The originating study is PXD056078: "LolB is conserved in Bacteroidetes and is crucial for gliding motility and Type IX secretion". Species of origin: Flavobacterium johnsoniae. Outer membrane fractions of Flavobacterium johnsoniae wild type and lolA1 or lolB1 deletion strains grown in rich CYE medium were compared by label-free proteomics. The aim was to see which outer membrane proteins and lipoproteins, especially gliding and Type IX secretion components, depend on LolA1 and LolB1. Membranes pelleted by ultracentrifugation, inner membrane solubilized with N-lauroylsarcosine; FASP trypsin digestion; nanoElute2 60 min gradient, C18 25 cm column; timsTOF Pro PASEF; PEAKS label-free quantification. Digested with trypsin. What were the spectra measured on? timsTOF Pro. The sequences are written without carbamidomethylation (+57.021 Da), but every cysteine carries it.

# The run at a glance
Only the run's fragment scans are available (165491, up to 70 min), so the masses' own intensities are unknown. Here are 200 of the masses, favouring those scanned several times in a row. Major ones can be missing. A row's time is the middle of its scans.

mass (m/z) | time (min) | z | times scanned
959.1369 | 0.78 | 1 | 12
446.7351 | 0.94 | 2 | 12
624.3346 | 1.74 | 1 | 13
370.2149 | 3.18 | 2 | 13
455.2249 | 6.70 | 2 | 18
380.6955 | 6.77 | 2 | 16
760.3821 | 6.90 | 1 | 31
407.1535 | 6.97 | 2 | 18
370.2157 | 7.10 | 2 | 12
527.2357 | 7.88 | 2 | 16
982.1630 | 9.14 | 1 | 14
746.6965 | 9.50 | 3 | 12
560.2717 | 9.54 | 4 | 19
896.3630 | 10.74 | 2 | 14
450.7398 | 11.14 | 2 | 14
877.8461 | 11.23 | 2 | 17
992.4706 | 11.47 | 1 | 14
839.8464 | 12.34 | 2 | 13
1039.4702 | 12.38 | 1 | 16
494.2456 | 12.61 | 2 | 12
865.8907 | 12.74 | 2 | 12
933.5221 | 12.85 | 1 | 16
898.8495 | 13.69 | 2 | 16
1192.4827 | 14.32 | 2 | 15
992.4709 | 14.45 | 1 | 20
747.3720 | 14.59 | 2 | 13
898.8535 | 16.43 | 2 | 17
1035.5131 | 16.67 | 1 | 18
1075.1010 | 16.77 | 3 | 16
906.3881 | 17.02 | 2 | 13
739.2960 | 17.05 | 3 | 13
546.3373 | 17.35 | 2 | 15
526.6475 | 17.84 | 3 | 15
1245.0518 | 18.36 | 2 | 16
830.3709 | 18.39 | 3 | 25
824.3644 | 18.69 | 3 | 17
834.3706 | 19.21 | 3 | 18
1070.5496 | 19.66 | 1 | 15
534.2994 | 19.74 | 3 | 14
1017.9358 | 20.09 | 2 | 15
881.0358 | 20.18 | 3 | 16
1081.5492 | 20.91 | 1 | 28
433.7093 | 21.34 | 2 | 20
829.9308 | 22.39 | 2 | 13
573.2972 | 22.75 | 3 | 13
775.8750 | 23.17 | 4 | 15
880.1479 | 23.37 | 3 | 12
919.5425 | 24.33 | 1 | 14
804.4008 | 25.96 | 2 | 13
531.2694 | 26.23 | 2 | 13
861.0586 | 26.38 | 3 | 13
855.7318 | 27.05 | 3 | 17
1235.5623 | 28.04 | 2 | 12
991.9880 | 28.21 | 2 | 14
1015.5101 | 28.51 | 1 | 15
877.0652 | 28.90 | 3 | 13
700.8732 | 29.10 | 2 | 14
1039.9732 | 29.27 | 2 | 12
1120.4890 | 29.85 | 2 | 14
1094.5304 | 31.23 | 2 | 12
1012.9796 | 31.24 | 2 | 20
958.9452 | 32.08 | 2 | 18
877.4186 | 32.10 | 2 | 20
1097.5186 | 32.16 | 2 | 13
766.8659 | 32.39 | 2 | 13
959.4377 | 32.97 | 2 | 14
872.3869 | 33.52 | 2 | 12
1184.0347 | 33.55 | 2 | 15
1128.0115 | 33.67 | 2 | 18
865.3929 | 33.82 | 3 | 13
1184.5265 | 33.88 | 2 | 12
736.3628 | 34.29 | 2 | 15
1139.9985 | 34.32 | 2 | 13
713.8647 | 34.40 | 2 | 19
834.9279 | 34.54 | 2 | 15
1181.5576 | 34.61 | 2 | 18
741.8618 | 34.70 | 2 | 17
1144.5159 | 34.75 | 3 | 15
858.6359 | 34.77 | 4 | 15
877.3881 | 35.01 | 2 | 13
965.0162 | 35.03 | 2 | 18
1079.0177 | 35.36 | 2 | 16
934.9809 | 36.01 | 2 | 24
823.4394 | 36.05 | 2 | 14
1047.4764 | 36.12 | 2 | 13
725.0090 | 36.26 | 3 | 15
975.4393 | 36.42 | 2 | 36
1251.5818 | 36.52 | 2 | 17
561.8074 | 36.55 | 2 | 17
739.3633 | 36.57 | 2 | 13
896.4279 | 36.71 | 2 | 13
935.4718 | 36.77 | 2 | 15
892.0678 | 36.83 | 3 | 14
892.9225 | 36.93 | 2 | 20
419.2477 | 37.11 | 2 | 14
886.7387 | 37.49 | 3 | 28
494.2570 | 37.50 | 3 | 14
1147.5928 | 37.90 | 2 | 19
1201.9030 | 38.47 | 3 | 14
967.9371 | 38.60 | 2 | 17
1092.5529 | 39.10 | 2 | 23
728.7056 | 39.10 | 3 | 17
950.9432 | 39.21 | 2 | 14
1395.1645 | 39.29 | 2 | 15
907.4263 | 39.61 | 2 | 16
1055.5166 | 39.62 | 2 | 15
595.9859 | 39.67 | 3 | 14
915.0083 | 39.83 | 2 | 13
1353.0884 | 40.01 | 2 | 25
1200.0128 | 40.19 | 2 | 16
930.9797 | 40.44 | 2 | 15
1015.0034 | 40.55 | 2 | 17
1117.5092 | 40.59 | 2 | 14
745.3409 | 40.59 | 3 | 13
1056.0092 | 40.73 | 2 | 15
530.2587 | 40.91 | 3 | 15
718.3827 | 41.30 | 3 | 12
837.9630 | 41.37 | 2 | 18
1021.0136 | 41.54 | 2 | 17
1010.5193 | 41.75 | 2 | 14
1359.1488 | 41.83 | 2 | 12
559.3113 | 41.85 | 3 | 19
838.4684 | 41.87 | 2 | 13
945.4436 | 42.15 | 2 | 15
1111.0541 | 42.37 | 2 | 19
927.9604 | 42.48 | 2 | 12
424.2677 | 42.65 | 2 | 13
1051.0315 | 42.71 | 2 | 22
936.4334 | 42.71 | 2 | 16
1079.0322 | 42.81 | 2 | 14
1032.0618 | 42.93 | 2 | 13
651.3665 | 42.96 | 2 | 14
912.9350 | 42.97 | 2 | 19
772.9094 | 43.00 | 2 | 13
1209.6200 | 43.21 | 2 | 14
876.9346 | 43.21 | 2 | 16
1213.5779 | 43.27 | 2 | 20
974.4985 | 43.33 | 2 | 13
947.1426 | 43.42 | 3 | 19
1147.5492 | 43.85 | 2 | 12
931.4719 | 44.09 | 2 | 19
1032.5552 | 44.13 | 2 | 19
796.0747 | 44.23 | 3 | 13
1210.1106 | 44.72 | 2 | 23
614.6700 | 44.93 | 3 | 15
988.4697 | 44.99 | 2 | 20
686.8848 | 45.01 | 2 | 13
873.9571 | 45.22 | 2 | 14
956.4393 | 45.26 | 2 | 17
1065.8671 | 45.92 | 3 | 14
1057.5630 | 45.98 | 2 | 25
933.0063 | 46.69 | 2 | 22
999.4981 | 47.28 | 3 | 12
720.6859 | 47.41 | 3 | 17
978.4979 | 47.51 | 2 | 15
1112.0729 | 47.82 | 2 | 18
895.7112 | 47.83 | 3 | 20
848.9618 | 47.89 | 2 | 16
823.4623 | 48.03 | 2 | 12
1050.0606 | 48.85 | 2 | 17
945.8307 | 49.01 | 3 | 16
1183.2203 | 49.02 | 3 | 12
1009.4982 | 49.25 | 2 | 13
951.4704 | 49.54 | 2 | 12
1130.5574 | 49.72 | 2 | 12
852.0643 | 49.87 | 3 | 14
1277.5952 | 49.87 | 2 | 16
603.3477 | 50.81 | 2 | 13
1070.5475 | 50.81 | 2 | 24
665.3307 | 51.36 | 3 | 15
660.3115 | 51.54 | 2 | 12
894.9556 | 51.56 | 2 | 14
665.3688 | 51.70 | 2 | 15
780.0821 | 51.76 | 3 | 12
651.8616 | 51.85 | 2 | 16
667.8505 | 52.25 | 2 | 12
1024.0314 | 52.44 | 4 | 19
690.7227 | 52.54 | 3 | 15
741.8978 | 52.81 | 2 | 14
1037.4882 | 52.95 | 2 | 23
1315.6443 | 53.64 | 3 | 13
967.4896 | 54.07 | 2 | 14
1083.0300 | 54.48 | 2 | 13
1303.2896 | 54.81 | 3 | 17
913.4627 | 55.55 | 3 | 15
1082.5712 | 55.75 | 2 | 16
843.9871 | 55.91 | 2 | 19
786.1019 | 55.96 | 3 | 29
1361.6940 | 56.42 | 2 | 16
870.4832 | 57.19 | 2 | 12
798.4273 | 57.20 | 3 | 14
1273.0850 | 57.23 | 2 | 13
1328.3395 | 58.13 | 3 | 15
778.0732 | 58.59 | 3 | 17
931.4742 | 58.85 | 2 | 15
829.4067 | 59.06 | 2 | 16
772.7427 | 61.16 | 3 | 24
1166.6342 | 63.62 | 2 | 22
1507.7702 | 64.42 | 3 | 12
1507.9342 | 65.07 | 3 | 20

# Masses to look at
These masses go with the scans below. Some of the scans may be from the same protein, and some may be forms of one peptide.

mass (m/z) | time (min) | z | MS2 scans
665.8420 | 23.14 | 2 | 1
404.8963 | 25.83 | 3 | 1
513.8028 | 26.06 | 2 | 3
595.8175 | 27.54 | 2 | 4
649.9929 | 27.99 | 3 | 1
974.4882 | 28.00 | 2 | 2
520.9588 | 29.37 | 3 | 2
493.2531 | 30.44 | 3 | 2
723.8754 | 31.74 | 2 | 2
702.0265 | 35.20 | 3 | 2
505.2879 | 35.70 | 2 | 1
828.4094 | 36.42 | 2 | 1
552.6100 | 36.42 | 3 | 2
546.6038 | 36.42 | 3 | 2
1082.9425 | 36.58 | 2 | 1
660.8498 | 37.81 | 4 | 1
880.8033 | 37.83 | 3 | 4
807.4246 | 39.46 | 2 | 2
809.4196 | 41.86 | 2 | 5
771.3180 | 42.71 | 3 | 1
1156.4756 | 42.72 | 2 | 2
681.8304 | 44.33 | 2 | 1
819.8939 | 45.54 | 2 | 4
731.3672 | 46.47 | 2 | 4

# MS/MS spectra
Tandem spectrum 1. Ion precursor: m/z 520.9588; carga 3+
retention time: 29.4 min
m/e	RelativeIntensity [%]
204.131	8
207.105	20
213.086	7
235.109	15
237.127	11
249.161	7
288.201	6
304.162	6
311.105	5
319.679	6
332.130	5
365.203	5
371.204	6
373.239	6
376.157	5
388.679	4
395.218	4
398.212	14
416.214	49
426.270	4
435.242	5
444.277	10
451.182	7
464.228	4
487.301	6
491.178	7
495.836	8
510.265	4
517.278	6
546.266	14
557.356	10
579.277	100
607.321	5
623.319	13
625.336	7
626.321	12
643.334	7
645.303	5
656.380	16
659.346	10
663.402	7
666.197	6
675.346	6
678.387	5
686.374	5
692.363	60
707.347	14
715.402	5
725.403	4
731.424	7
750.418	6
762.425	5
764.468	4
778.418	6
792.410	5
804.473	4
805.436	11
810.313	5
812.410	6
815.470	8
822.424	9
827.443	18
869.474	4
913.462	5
Interpreted peaks: y4 444.277, y5 557.356, y7 731.424, b13 2+ 659.346, y4-H2O 426.270, b6-H2O 2+ 319.679, b8-H2O 812.410, b12-NH3 2+ 607.321
Peptide matches:
1. TLRDVASSSSILSPK, probability 0.90
Source protein: Hypothetical lipoprotein (Fjoh_1435, A5FK08)

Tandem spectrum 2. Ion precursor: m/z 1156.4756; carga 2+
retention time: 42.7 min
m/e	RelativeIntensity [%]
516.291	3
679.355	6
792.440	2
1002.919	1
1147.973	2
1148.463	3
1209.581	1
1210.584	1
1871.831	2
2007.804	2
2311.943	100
Interpreted peaks: y4 516.291, y5 679.355, y6 792.440, y10 1210.584, precursor-NH3 2+ 1147.973, precursor 2311.943
Peptide matches:
1. FCFGGEDCEGETMIYNINR, probability 0.90
Source protein: Hypothetical lipoprotein (Fjoh_1435, A5FK08)

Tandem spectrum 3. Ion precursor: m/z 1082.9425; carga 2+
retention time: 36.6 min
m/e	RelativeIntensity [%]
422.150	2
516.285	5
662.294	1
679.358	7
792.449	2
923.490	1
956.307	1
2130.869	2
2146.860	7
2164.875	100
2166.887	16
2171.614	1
Against scan 2, this peptide measures about 147.07 Da lighter. Shared peaks include that scan's y4, y5 and y6.
Interpreted peaks: y4 516.285, y5 679.358, y6 792.449, y7 923.490, b4 422.150
Peptide matches:
1. CFGGEDCEGETMIYNINR, probability 0.90
Source protein: Hypothetical lipoprotein (Fjoh_1435, A5FK08)

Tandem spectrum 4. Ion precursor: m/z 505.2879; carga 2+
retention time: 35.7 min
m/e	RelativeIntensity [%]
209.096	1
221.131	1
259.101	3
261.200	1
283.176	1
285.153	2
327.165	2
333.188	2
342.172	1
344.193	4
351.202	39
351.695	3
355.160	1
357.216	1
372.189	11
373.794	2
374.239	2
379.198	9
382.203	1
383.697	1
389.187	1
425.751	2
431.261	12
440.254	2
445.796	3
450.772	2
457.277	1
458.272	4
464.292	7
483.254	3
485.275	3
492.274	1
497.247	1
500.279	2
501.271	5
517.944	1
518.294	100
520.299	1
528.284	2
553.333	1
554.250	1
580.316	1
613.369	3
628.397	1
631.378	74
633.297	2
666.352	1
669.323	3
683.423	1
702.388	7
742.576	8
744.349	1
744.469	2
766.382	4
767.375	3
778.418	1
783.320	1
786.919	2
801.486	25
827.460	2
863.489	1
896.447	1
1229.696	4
Interpreted peaks: y3 374.239, y4 431.261, y5 518.294, y6 631.378, y7 744.469, y8 801.486, b2 209.096, b4 379.198, b5 492.274, y3-NH3 357.216, y5-H2O 500.279, y5-NH3 501.271, y6-H2O 613.369, a4 351.202, int(ISGN) 372.189
Peptide matches:
1. [-17.0265]-QPGLISGNIK, probability 0.99
Source protein: Hypothetical lipoprotein (Fjoh_1435, A5FK08)

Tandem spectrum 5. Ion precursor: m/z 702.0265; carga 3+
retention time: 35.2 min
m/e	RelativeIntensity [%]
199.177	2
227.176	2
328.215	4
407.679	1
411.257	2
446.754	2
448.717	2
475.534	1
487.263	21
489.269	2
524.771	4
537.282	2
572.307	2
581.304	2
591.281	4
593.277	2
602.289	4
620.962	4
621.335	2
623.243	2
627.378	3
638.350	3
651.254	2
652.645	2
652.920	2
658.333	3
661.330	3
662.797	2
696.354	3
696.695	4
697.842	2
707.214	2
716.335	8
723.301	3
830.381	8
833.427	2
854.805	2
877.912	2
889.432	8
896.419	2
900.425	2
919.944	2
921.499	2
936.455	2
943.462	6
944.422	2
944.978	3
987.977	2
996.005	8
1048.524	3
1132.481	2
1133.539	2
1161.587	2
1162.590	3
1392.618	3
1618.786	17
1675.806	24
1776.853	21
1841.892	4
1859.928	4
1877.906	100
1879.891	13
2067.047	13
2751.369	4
Interpreted peaks: y4 487.263, y5 602.289, y6 716.335, y7 830.381, y8 943.462, y14 1618.786, y15 1675.806, y16 1776.853, y17 1877.906, y18 2+ 996.005, b2 227.176, b10 1048.524, b4-H2O 411.257, precursor-NH3 3+ 696.354, precursor-NH3 3+ iso1 696.695
Peptide matches:
1. IITTGPQSVELINNDPNTR plus a sodium ion in place of a proton (+21.982 Da), site not determined, probability 0.90
Source protein: Hypothetical lipoprotein (Fjoh_1435, A5FK08)

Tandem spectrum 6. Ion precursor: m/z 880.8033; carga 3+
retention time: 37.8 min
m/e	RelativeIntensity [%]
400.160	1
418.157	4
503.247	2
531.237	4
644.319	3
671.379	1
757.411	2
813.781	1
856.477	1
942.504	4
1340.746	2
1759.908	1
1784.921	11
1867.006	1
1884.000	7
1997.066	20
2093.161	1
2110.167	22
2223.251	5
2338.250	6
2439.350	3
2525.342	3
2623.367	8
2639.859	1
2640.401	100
Interpreted peaks: y11 1340.746, y15 1784.921, y16 1884.000, y16 2+ 942.504, y17 1997.066, y18 2110.167, y19 2223.251, y20 2338.250, y21 2439.350, y21 3+ 813.781, b4 418.157, b5 531.237, b6 644.319, b7 757.411, b8 856.477, y18-NH3 2093.161, a5 503.247, precursor 2640.401
Peptide matches:
1. NSTDIILVNTNDKTEDRVNLPIR, probability 0.90
Source protein: Hypothetical lipoprotein (Fjoh_1435, A5FK08)

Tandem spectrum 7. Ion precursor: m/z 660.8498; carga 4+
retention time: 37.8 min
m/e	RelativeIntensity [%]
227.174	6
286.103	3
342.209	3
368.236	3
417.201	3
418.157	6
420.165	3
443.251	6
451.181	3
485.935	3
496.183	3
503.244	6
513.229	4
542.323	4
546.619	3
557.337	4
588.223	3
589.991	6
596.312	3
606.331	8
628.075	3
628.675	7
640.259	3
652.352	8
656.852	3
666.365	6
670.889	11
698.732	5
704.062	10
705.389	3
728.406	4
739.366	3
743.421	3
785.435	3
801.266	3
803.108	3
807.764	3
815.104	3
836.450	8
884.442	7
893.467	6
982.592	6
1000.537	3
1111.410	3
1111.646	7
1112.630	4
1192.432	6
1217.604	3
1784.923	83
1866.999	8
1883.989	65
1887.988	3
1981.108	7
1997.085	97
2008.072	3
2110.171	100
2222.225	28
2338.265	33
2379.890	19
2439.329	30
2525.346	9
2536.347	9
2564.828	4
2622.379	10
The same neutral mass as scan 6, at another charge and at about the same time. Shared peaks include that scan's b4, y15, y16, y17, y18, y20 and y21.
Interpreted peaks: y8 982.592, y11 2+ 670.889, y12 2+ 728.406, y12 3+ 485.935, y13 2+ 785.435, y15 1784.923, y16 1883.989, y16 3+ 628.675, y17 1997.085, y17 3+ 666.365, y18 2110.171, y18 3+ 704.062, y20 2338.265, y21 2439.329, b4 418.157, y3-NH3 368.236, y15-NH3 2+ 884.442, y16-NH3 1866.999, b3-NH3 286.103, b5-H2O 513.229, int(II) 227.174, int(STDI) 417.201, int(TDII) 443.251
Peptide matches:
1. NSTDIILVNTNDKTEDRVNLPIR, probability 0.99
Source protein: Hypothetical lipoprotein (Fjoh_1435, A5FK08)

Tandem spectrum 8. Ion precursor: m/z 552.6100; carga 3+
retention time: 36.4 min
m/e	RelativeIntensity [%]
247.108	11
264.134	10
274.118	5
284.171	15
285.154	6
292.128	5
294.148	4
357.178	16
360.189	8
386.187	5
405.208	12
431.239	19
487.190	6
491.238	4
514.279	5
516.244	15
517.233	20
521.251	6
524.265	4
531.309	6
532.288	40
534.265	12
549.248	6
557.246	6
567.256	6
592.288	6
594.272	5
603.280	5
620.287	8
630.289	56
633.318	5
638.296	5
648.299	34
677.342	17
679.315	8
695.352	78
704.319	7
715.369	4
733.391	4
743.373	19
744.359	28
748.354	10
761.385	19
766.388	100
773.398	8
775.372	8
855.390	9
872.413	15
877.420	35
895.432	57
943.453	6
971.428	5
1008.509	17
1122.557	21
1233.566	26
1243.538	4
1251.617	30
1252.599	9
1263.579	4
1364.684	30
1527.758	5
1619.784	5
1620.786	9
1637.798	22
Interpreted peaks: y2 284.171, y3 431.239, y4 532.288, y5 695.352, y6 766.388, y7 895.432, y8 1008.509, y9 1122.557, y10 1251.617, y11 1364.684, y12 1527.758, b2 292.128, b3 405.208, b4 534.265, b5 648.299, b6 761.385, y4-H2O 514.279, y5-H2O 677.342, y7-H2O 877.420, b2-H2O 274.118, b4-H2O 516.244, b4-NH3 517.233, b5-H2O 630.289, b6-H2O 743.373, b6-NH3 744.359, b7-H2O 872.413, b8-H2O 943.453, a2 264.134, a6 733.391, int(IEN) 357.178, int(YTFH) 549.248
Peptide matches:
1. QYIENLEAYTFHK, probability 0.99
Source protein: Hypothetical lipoprotein (Fjoh_1435, A5FK08)

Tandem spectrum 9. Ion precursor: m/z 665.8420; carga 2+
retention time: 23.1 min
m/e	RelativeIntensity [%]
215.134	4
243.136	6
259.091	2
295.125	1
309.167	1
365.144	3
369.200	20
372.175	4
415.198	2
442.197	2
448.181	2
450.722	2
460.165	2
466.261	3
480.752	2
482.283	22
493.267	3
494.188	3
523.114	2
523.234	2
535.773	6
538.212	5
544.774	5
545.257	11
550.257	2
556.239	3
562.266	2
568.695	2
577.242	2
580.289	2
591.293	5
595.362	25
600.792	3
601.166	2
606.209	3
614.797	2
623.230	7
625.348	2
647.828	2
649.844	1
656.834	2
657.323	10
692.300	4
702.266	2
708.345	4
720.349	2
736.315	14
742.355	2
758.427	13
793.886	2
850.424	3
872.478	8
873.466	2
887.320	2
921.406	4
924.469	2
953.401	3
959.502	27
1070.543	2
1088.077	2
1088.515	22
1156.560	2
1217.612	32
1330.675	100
Interpreted peaks: y3 369.200, y4 482.283, y5 595.362, y6 758.427, y7 872.478, y8 959.502, y9 2+ 544.774, y10 1217.612, b2 243.136, b3 372.175, b6 736.315, b10 1156.560, y9-H2O 1070.543, y9-H2O 2+ 535.773, y10-NH3 2+ 600.792, precursor-H2O 2+ 656.834, precursor-NH3 2+ 657.323, precursor 1330.675, int(EE) 259.091, int(SNY) 365.144, int(EESN) 460.165, int(ESNY) 494.188
Peptide matches:
1. IEESNYIIGHR, probability 0.99
Source protein: Hypothetical lipoprotein (Fjoh_1435, A5FK08)

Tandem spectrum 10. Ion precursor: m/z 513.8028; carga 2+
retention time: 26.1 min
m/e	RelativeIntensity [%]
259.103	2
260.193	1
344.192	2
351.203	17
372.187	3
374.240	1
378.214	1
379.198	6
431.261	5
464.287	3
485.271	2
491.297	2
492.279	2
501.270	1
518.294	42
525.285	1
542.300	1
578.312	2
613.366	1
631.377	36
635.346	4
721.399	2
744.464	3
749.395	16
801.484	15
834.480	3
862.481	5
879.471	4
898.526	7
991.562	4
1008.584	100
Compared with scan 4, the neutral mass is about 17.03 Da heavier. Shared peaks include scan 4's y3, y4, y5, y6, y7 and y8.
Interpreted peaks: y3 374.240, y4 431.261, y5 518.294, y6 631.377, y7 744.464, y8 801.484, y5-NH3 501.270, y6-H2O 613.366, b4-H2O 378.214, b4-NH3 379.198, b5-H2O 491.297, b5-NH3 492.279, b7-H2O 635.346, b8-H2O 749.395, b9-H2O 862.481, int(SGN) 259.103, int(ISGN) 372.187
Peptide matches:
1. QPGLISGNIK, probability 0.99
Source protein: Hypothetical lipoprotein (Fjoh_1435, A5FK08)

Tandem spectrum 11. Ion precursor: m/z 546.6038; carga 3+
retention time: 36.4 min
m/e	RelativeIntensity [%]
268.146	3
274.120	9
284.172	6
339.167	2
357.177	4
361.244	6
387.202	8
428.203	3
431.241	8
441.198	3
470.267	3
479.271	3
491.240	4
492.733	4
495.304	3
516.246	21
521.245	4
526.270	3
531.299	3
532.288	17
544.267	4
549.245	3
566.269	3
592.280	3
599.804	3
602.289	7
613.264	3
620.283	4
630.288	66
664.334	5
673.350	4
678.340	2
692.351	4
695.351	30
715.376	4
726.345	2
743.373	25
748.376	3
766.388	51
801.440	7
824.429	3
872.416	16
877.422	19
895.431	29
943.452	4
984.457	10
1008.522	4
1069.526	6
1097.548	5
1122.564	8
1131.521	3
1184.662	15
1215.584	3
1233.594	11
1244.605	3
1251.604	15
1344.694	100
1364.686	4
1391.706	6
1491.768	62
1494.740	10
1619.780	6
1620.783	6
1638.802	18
Interpreted peaks: no assignments
Peptide matches: none found

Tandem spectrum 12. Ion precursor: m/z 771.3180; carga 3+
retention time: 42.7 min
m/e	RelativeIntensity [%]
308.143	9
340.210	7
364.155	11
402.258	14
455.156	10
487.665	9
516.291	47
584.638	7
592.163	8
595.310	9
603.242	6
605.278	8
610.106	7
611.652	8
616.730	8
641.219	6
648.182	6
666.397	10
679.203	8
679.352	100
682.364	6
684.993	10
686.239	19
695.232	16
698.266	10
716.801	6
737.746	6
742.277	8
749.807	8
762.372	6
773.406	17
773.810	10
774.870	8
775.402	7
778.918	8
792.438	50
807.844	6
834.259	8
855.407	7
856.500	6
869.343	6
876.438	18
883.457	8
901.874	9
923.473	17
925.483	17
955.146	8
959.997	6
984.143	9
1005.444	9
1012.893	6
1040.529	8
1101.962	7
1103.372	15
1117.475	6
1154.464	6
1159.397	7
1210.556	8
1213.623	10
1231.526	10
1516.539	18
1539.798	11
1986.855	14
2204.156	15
The same neutral mass as scan 2, in a different charge state and at about the same time. Shared peaks include scan 2's y4, y5 and y6.
Interpreted peaks: y4 516.291, y5 679.352, y6 792.438, y7 923.473, y13 2+ 807.844, b6 698.266, b10 1159.397, y6-NH3 775.402, y17-H2O 1986.855
Peptide matches:
1. FCFGGEDCEGETMIYNINR, probability 0.90
Source protein: Hypothetical lipoprotein (Fjoh_1435, A5FK08)

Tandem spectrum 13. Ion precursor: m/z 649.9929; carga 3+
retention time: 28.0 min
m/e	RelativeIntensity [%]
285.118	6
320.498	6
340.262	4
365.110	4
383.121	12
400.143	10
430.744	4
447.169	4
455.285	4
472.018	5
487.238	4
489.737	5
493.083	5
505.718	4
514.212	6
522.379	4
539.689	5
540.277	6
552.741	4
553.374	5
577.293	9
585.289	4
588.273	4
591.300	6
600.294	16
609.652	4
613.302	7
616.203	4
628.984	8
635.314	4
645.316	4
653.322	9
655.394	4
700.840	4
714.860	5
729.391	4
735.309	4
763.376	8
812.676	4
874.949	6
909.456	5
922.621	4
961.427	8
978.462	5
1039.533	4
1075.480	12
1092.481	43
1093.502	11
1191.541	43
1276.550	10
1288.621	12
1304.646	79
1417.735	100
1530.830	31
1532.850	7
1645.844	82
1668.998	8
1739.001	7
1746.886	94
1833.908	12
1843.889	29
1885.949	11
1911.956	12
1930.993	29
Against scan 7, the neutral mass is about 692.41 Da lighter. Moved by the same mass: scan 7's y17 to 1304.646 (y11 here), y18 to 1417.735 (y12 here), y20 to 1645.844 (y14 here), y21 to 1746.886 (y15 here).
Interpreted peaks: y8 978.462, y8 2+ 489.737, y9 1092.481, y10 1191.541, y11 1304.646, y12 1417.735, y13 1530.830, y14 1645.844, y15 1746.886, y16 1833.908, b13 2+ 714.860, y8-NH3 961.427, y9-NH3 1075.480, b3-H2O 285.118, b4-H2O 400.143, b5-NH3 514.212, int(IIL) 340.262, int(DIIL) 455.285
Peptide matches:
1. NSTDIILVNTNDKTEDR, probability 0.99
Source protein: Hypothetical lipoprotein (Fjoh_1435, A5FK08)

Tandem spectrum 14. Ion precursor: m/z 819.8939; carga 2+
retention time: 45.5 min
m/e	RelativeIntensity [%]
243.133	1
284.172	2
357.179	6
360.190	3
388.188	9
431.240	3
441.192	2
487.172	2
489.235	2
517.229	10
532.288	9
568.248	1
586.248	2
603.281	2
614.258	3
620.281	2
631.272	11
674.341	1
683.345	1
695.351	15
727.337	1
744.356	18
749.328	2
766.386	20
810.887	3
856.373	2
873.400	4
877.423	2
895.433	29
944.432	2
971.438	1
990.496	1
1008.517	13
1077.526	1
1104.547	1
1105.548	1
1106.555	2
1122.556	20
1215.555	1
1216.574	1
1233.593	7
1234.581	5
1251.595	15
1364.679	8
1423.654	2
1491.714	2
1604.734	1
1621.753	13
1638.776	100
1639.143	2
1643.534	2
Relative to scan 8, the neutral mass is about 17.03 Da lighter. Recurring here: that scan's y4, y5, y6, y7, y8, y9, y10 and y11. Shifted by that mass: that scan's b4 to 517.229, b5 to 631.272, b6 to 744.356.
Interpreted peaks: y2 284.172, y3 431.240, y4 532.288, y5 695.351, y6 766.386, y7 895.433, y8 1008.517, y9 1122.556, y10 1251.595, y11 1364.679, b3 388.188, b4 517.229, b5 631.272, b6 744.356, b7 873.400, b8 944.432, y7-H2O 877.423, y8-H2O 990.496, y9-H2O 1104.547, y10-H2O 1233.593, y10-NH3 1234.581, b6-NH3 727.337, b7-NH3 856.373, a3 360.190, a4 489.235, a5 603.281, precursor-H2O 2+ 810.887, precursor 1638.776, int(IE) 243.133, int(IEN) 357.179, y9-H2O iso1 1105.548, y9-H2O iso2 1106.555
Peptide matches:
1. [-17.0265]-QYIENLEAYTFHK, probability 0.99
Source protein: Hypothetical lipoprotein (Fjoh_1435, A5FK08)

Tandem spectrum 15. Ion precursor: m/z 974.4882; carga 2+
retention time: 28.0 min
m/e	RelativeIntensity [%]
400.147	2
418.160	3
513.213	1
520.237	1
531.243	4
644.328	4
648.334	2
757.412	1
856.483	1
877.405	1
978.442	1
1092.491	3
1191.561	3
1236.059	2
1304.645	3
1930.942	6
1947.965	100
The same neutral mass as scan 13, at another charge and at about the same time. Shared peaks include scan 13's y8, y9, y10 and y11.
Interpreted peaks: y4 520.237, y5 648.334, y7 877.405, y8 978.442, y9 1092.491, y10 1191.561, y11 1304.645, b4 418.160, b5 531.243, b6 644.328, b7 757.412, b8 856.483, b4-H2O 400.147, precursor 1947.965
Peptide matches:
1. NSTDIILVNTNDKTEDR, probability 0.99
Source protein: Hypothetical lipoprotein (Fjoh_1435, A5FK08)

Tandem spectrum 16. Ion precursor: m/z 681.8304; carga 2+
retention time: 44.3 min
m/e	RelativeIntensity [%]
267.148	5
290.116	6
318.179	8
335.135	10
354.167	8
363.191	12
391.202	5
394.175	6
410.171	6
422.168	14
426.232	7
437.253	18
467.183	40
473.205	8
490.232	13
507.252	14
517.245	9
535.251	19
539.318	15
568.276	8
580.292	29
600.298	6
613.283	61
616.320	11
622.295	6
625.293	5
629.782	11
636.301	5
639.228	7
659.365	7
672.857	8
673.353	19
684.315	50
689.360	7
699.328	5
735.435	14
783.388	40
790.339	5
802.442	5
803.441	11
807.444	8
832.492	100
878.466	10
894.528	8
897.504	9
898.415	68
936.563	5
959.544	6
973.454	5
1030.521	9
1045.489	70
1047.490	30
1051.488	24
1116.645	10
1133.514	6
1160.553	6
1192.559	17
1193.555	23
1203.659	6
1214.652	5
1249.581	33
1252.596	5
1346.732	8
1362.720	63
Interpreted peaks: y3 363.191, y5 613.283, y6 684.315, y7 783.388, y8 898.415, y9 1045.489, y10 1192.559, y11 1249.581, y11 2+ 625.293, b3 318.179, int(FFD) 410.171, y10 iso1 1193.555
Peptide matches:
1. IGFFDVASYSEK, probability 0.99
Source protein: Hypothetical lipoprotein (Fjoh_1435, A5FK08)

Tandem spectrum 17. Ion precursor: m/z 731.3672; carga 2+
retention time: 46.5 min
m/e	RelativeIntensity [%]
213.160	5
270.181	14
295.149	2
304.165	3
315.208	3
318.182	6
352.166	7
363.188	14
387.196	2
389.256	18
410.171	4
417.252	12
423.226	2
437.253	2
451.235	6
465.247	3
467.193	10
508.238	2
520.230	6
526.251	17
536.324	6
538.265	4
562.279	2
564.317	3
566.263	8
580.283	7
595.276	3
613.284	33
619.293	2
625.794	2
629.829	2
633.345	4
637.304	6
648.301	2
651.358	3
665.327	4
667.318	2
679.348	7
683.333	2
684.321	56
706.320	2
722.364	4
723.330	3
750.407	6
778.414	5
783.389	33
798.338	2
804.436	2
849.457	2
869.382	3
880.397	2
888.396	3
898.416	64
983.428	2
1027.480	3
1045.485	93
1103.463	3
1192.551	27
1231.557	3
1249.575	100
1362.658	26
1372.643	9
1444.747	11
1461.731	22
Relative to scan 16, the neutral mass is about 99.07 Da heavier. Shared peaks include scan 16's y3, y5, y6, y7, y8, y9, y10 and y11. Shifted by that mass: that scan's b3 to 417.252 (b4 here).
Interpreted peaks: y3 363.188, y4 526.251, y5 613.284, y6 684.321, y7 783.389, y8 898.416, y9 1045.485, y10 1192.551, y11 1249.575, y12 1362.658, b2 213.160, b3 270.181, b4 417.252, b5 564.317, b6 679.348, b7 778.414, b8 849.457, y4-H2O 508.238, y5-H2O 595.276, y9-H2O 1027.480, y11-H2O 1231.557, a4 389.256, a5 536.324, precursor-H2O 2+ 722.364, precursor 1461.731, int(IGF) 318.182, int(GFF) 352.166, int(FFD) 410.171, int(IGFF) 465.247, int(GFFD) 467.193
Peptide matches:
1. VIGFFDVASYSEK, probability 0.99
Source protein: Hypothetical lipoprotein (Fjoh_1435, A5FK08)

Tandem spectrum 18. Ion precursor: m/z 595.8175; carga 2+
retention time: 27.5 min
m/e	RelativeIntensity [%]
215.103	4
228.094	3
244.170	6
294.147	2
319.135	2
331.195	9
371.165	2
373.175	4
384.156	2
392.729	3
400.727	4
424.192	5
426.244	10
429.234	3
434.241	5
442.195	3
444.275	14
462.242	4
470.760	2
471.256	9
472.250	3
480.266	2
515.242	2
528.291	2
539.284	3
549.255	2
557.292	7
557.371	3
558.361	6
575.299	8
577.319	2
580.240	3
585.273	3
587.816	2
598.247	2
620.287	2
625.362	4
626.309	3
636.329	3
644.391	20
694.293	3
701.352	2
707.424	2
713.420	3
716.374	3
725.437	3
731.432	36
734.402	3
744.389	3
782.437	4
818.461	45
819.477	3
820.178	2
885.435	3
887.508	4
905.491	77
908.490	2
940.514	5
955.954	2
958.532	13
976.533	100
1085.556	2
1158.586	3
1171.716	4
Interpreted peaks: y2 244.170, y3 331.195, y4 444.275, y5 557.371, y6 644.391, y7 731.432, y8 818.461, y9 905.491, y10 976.533, b2 215.103, b4 373.175, y7-H2O 713.420, y8-H2O 2+ 400.727, y10-H2O 958.532, b5-H2O 442.195
Peptide matches:
1. DVASSSSILSPK, probability 0.99
Source protein: Hypothetical lipoprotein (Fjoh_1435, A5FK08)

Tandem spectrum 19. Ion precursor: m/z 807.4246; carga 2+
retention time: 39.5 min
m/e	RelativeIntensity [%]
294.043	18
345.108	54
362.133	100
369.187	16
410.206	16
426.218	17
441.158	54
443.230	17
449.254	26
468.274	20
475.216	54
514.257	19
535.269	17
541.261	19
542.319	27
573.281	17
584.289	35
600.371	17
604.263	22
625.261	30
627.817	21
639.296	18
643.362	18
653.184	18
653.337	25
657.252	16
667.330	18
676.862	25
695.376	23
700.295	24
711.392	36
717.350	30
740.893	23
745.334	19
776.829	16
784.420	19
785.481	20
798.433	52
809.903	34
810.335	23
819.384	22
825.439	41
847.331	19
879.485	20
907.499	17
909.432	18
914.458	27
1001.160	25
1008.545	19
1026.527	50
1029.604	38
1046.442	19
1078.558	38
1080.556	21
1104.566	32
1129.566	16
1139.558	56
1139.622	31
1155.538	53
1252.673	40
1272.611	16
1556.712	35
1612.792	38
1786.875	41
Interpreted peaks: y3 362.133, y4 475.216, y6 717.350, b7 711.392, b8 798.433, b10 1026.527, b11 1139.622, y3-NH3 345.108, b5-H2O 468.274, b9-H2O 879.485, b10-H2O 1008.545, int(PQSVE) 541.261
Peptide matches:
1. IITTGPQSVELINND, probability 0.90
Source protein: Hypothetical lipoprotein (Fjoh_1435, A5FK08)

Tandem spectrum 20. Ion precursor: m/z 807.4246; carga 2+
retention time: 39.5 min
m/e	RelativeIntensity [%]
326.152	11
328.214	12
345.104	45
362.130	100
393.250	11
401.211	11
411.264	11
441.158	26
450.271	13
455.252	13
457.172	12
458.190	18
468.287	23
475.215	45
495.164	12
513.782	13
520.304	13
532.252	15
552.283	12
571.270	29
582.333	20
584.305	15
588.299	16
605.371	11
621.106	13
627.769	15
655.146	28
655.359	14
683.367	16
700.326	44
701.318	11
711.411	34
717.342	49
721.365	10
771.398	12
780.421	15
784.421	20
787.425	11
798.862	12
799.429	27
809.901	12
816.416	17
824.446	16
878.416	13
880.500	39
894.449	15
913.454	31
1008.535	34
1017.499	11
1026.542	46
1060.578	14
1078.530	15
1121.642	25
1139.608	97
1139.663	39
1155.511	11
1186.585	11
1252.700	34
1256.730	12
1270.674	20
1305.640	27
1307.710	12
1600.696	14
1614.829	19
The same precursor as scan 19 and at about the same time. Recurring here: that scan's b10, b11, y3, y4 and y6.
Interpreted peaks: y3 362.130, y4 475.215, y5 588.299, y6 717.342, y7 816.416, b7 711.411, b10 1026.542, b11 1139.608, b12 1252.700, y3-NH3 345.104, y4-NH3 458.190, y5-NH3 571.270, y6-NH3 700.326, b4-H2O 411.264, b5-H2O 468.287, b8-H2O 780.421, b10-H2O 1008.535, b11-H2O 1121.642
Peptide matches:
1. IITTGPQSVELINND, probability 0.90
Source protein: Hypothetical lipoprotein (Fjoh_1435, A5FK08)

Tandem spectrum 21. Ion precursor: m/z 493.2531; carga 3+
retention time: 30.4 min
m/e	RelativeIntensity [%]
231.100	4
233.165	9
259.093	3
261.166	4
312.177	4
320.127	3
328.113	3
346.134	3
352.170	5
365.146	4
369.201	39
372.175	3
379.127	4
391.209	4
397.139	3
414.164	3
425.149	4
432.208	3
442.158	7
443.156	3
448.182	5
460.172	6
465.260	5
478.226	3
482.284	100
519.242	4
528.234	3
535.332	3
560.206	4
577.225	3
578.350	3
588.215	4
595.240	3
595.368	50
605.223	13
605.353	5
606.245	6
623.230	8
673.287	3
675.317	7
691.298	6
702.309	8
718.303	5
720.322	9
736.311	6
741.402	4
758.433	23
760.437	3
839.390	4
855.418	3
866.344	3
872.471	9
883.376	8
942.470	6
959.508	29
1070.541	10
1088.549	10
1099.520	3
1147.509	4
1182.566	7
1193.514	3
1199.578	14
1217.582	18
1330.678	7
Compared with scan 9, this peptide measures about 147.07 Da heavier. Recurring here: that scan's y3, y4, y5, y6, y7 and y8. Moved by the same mass: scan 9's b3 to 519.242 (b4 here), b6 to 883.376 (b7 here).
Interpreted peaks: y2 312.177, y3 369.201, y4 482.284, y5 595.368, y6 758.433, y7 872.471, y8 959.508, y9 1088.549, y10 1217.582, y11 1330.678, b4 519.242, b6 720.322, b7 883.376, y3-NH3 352.170, y4-NH3 465.260, y5-NH3 578.350, y6-NH3 741.402, y8-NH3 942.470, y9-H2O 1070.541, y10-H2O 1199.578, b6-H2O 702.309, a2 233.165, int(EE-CO) 231.100, int(EE) 259.093, int(SNY) 365.146, int(IEE) 372.175
Peptide matches:
1. FIEESNYIIGHR, probability 0.99
Source protein: Hypothetical lipoprotein (Fjoh_1435, A5FK08)

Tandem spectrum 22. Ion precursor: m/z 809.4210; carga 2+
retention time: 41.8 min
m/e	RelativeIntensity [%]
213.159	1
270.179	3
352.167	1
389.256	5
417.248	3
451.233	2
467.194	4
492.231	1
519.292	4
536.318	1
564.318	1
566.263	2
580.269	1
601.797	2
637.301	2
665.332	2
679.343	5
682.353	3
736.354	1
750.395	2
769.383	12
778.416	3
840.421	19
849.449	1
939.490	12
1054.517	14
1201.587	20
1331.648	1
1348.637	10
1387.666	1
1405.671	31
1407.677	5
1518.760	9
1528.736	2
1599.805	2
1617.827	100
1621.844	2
Compared with scan 17, the neutral mass is about 156.11 Da heavier. The peaks in common include that scan's b2, b3, b4, b5, b6, b7 and b8. Moved by the same mass: scan 17's y3 to 519.292 (y4 here), y4 to 682.353 (y5 here), y5 to 769.383 (y6 here), y6 to 840.421 (y7 here), y7 to 939.490 (y8 here).
Interpreted peaks: y4 519.292, y5 682.353, y6 769.383, y7 840.421, y8 939.490, y9 1054.517, y10 1201.587, y11 1348.637, y12 1405.671, y13 1518.760, b2 213.159, b3 270.179, b4 417.248, b5 564.318, b6 679.343, b7 778.416, b8 849.449, y5-NH3 665.332, y12-H2O 1387.666, a4 389.256, precursor 1617.827, int(GFF) 352.167, int(GFFD) 467.194
Peptide matches:
1. VIGFFDVASYSEKR, probability 0.99
Source protein: Hypothetical lipoprotein (Fjoh_1435, A5FK08)

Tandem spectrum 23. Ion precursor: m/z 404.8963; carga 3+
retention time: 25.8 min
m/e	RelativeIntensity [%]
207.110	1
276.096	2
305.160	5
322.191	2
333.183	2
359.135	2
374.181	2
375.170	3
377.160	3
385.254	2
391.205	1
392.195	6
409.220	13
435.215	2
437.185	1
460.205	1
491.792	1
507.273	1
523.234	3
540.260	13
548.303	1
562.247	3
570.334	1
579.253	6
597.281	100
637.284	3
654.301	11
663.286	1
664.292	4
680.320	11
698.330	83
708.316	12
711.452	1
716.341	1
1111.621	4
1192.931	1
Interpreted peaks: y3 385.254, y6 711.452, y8 2+ 491.792, y9 1111.621
Peptide matches:
1. TEDRVNLPIR, probability 0.90
Source protein: Hypothetical lipoprotein (Fjoh_1435, A5FK08)

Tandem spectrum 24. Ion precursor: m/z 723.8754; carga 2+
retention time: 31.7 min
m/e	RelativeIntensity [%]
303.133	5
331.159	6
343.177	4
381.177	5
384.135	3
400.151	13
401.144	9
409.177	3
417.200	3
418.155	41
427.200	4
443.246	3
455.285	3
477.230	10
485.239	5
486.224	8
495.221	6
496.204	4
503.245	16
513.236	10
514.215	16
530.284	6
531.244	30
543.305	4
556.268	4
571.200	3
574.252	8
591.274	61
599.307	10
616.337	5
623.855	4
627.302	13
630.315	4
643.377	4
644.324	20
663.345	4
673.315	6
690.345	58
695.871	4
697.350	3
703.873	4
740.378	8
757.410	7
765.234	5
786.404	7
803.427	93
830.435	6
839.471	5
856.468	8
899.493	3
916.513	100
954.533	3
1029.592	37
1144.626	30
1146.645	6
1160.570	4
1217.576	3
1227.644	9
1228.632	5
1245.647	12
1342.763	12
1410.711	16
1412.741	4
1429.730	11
Relative to scan 13, this peptide measures about 501.22 Da lighter. Shifted by that mass: that scan's y8 to 477.230 (y4 here), y9 to 591.274 (y5 here), y11 to 803.427 (y7 here), y12 to 916.513 (y8 here), y13 to 1029.592 (y9 here).
Interpreted peaks: y4 477.230, y5 591.274, y6 690.345, y7 803.427, y8 916.513, y9 1029.592, y10 1144.626, y11 1245.647, b3 303.133, b4 418.155, b5 531.244, b6 644.324, b7 757.410, b8 856.468, y5-NH3 574.252, y6-NH3 673.315, y7-NH3 786.404, y8-NH3 899.493, y11-H2O 1227.644, y11-NH3 1228.632, b4-H2O 400.151, b5-H2O 513.236, b5-NH3 514.215, b6-NH3 627.302, b7-NH3 740.378, a5 503.245, int(STDI) 417.200, int(DIIL) 455.285
Peptide matches:
1. NSTDIILVNTNDK, probability 0.99
Source protein: Hypothetical lipoprotein (Fjoh_1435, A5FK08)

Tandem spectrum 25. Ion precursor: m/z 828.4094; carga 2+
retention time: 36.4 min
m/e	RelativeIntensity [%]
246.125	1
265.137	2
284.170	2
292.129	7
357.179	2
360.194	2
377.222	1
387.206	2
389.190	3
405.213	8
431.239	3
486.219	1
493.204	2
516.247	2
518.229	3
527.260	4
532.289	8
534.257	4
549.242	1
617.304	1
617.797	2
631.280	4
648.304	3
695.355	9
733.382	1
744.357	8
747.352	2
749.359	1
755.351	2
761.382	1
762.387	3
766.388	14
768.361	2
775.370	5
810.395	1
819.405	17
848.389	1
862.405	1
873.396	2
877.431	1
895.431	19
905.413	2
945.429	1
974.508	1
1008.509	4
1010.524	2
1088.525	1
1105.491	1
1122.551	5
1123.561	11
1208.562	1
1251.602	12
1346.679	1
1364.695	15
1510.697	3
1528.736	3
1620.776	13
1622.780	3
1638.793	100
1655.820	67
The same neutral mass as scan 8, at another charge and at about the same time. Recurring here: that scan's y4, y5, y6, y7, y8, y9, y10 and y11.
Interpreted peaks: y2 284.170, y3 431.239, y4 532.289, y5 695.355, y6 766.388, y7 895.431, y8 1008.509, y9 1122.551, y10 1251.602, y11 1364.695, b2 292.129, b3 405.213, b4 534.257, b5 648.304, b6 761.382, b12 2+ 755.351, y6-NH3 749.359, y7-H2O 877.431, y10-H2O 2+ 617.304, y10-NH3 2+ 617.797, y11-H2O 1346.679, y12-NH3 1510.697, b3-H2O 387.206, b4-H2O 516.247, b5-NH3 631.280, b6-NH3 744.357, b7-NH3 873.396, b10-NH3 1208.562, a3 377.222, precursor-H2O 2+ 819.405, int(IEN) 357.179, int(ENLE) 486.219, int(YTFH) 549.242
Peptide matches:
1. QYIENLEAYTFHK, probability 0.99
Source protein: Hypothetical lipoprotein (Fjoh_1435, A5FK08)

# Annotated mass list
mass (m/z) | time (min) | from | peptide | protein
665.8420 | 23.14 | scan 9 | IEESNYIIGHR | Hypothetical lipoprotein (A5FK08)
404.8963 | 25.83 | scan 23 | TEDRVNLPIR | Hypothetical lipoprotein (A5FK08)
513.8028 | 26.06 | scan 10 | QPGLISGNIK | Hypothetical lipoprotein (A5FK08)
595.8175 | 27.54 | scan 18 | DVASSSSILSPK | Hypothetical lipoprotein (A5FK08)
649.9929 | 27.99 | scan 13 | NSTDIILVNTNDKTEDR | Hypothetical lipoprotein (A5FK08)
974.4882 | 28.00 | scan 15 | NSTDIILVNTNDKTEDR | Hypothetical lipoprotein (A5FK08)
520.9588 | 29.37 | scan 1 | TLRDVASSSSILSPK | Hypothetical lipoprotein (A5FK08)
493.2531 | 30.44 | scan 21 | FIEESNYIIGHR | Hypothetical lipoprotein (A5FK08)
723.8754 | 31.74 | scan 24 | NSTDIILVNTNDK | Hypothetical lipoprotein (A5FK08)
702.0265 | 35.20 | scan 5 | IITTGPQSVELINNDPNTR and a sodium ion in place of a proton (+21.982 Da), position not fixed by the fragments | Hypothetical lipoprotein (A5FK08)
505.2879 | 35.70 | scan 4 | [-17.0265]-QPGLISGNIK | Hypothetical lipoprotein (A5FK08)
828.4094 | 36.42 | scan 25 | QYIENLEAYTFHK | Hypothetical lipoprotein (A5FK08)
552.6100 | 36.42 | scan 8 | QYIENLEAYTFHK | Hypothetical lipoprotein (A5FK08)
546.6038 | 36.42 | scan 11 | unknown | -
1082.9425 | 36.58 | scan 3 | CFGGEDCEGETMIYNINR | Hypothetical lipoprotein (A5FK08)
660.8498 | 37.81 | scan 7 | NSTDIILVNTNDKTEDRVNLPIR | Hypothetical lipoprotein (A5FK08)
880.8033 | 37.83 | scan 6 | NSTDIILVNTNDKTEDRVNLPIR | Hypothetical lipoprotein (A5FK08)
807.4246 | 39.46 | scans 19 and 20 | IITTGPQSVELINND | Hypothetical lipoprotein (A5FK08)
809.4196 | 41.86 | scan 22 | VIGFFDVASYSEKR | Hypothetical lipoprotein (A5FK08)
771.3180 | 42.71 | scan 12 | FCFGGEDCEGETMIYNINR | Hypothetical lipoprotein (A5FK08)
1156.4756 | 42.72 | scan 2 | FCFGGEDCEGETMIYNINR | Hypothetical lipoprotein (A5FK08)
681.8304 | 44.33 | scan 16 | IGFFDVASYSEK | Hypothetical lipoprotein (A5FK08)
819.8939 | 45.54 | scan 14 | [-17.0265]-QYIENLEAYTFHK | Hypothetical lipoprotein (A5FK08)
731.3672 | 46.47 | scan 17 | VIGFFDVASYSEK | Hypothetical lipoprotein (A5FK08)

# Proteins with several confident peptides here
- Scans 1, 2, 3, 4, 5, 6, 7, 8, 9, 10, 12, 13, 14, 15, 16, 17, 18, 19, 20, 21, 22, 23, 24 and 25: 17 peptides of Hypothetical lipoprotein (Fjoh_1435, A5FK08). These scans cover residues 184-202, 209-243, 250-287, 296-309 and 336-354 of its 391 residues.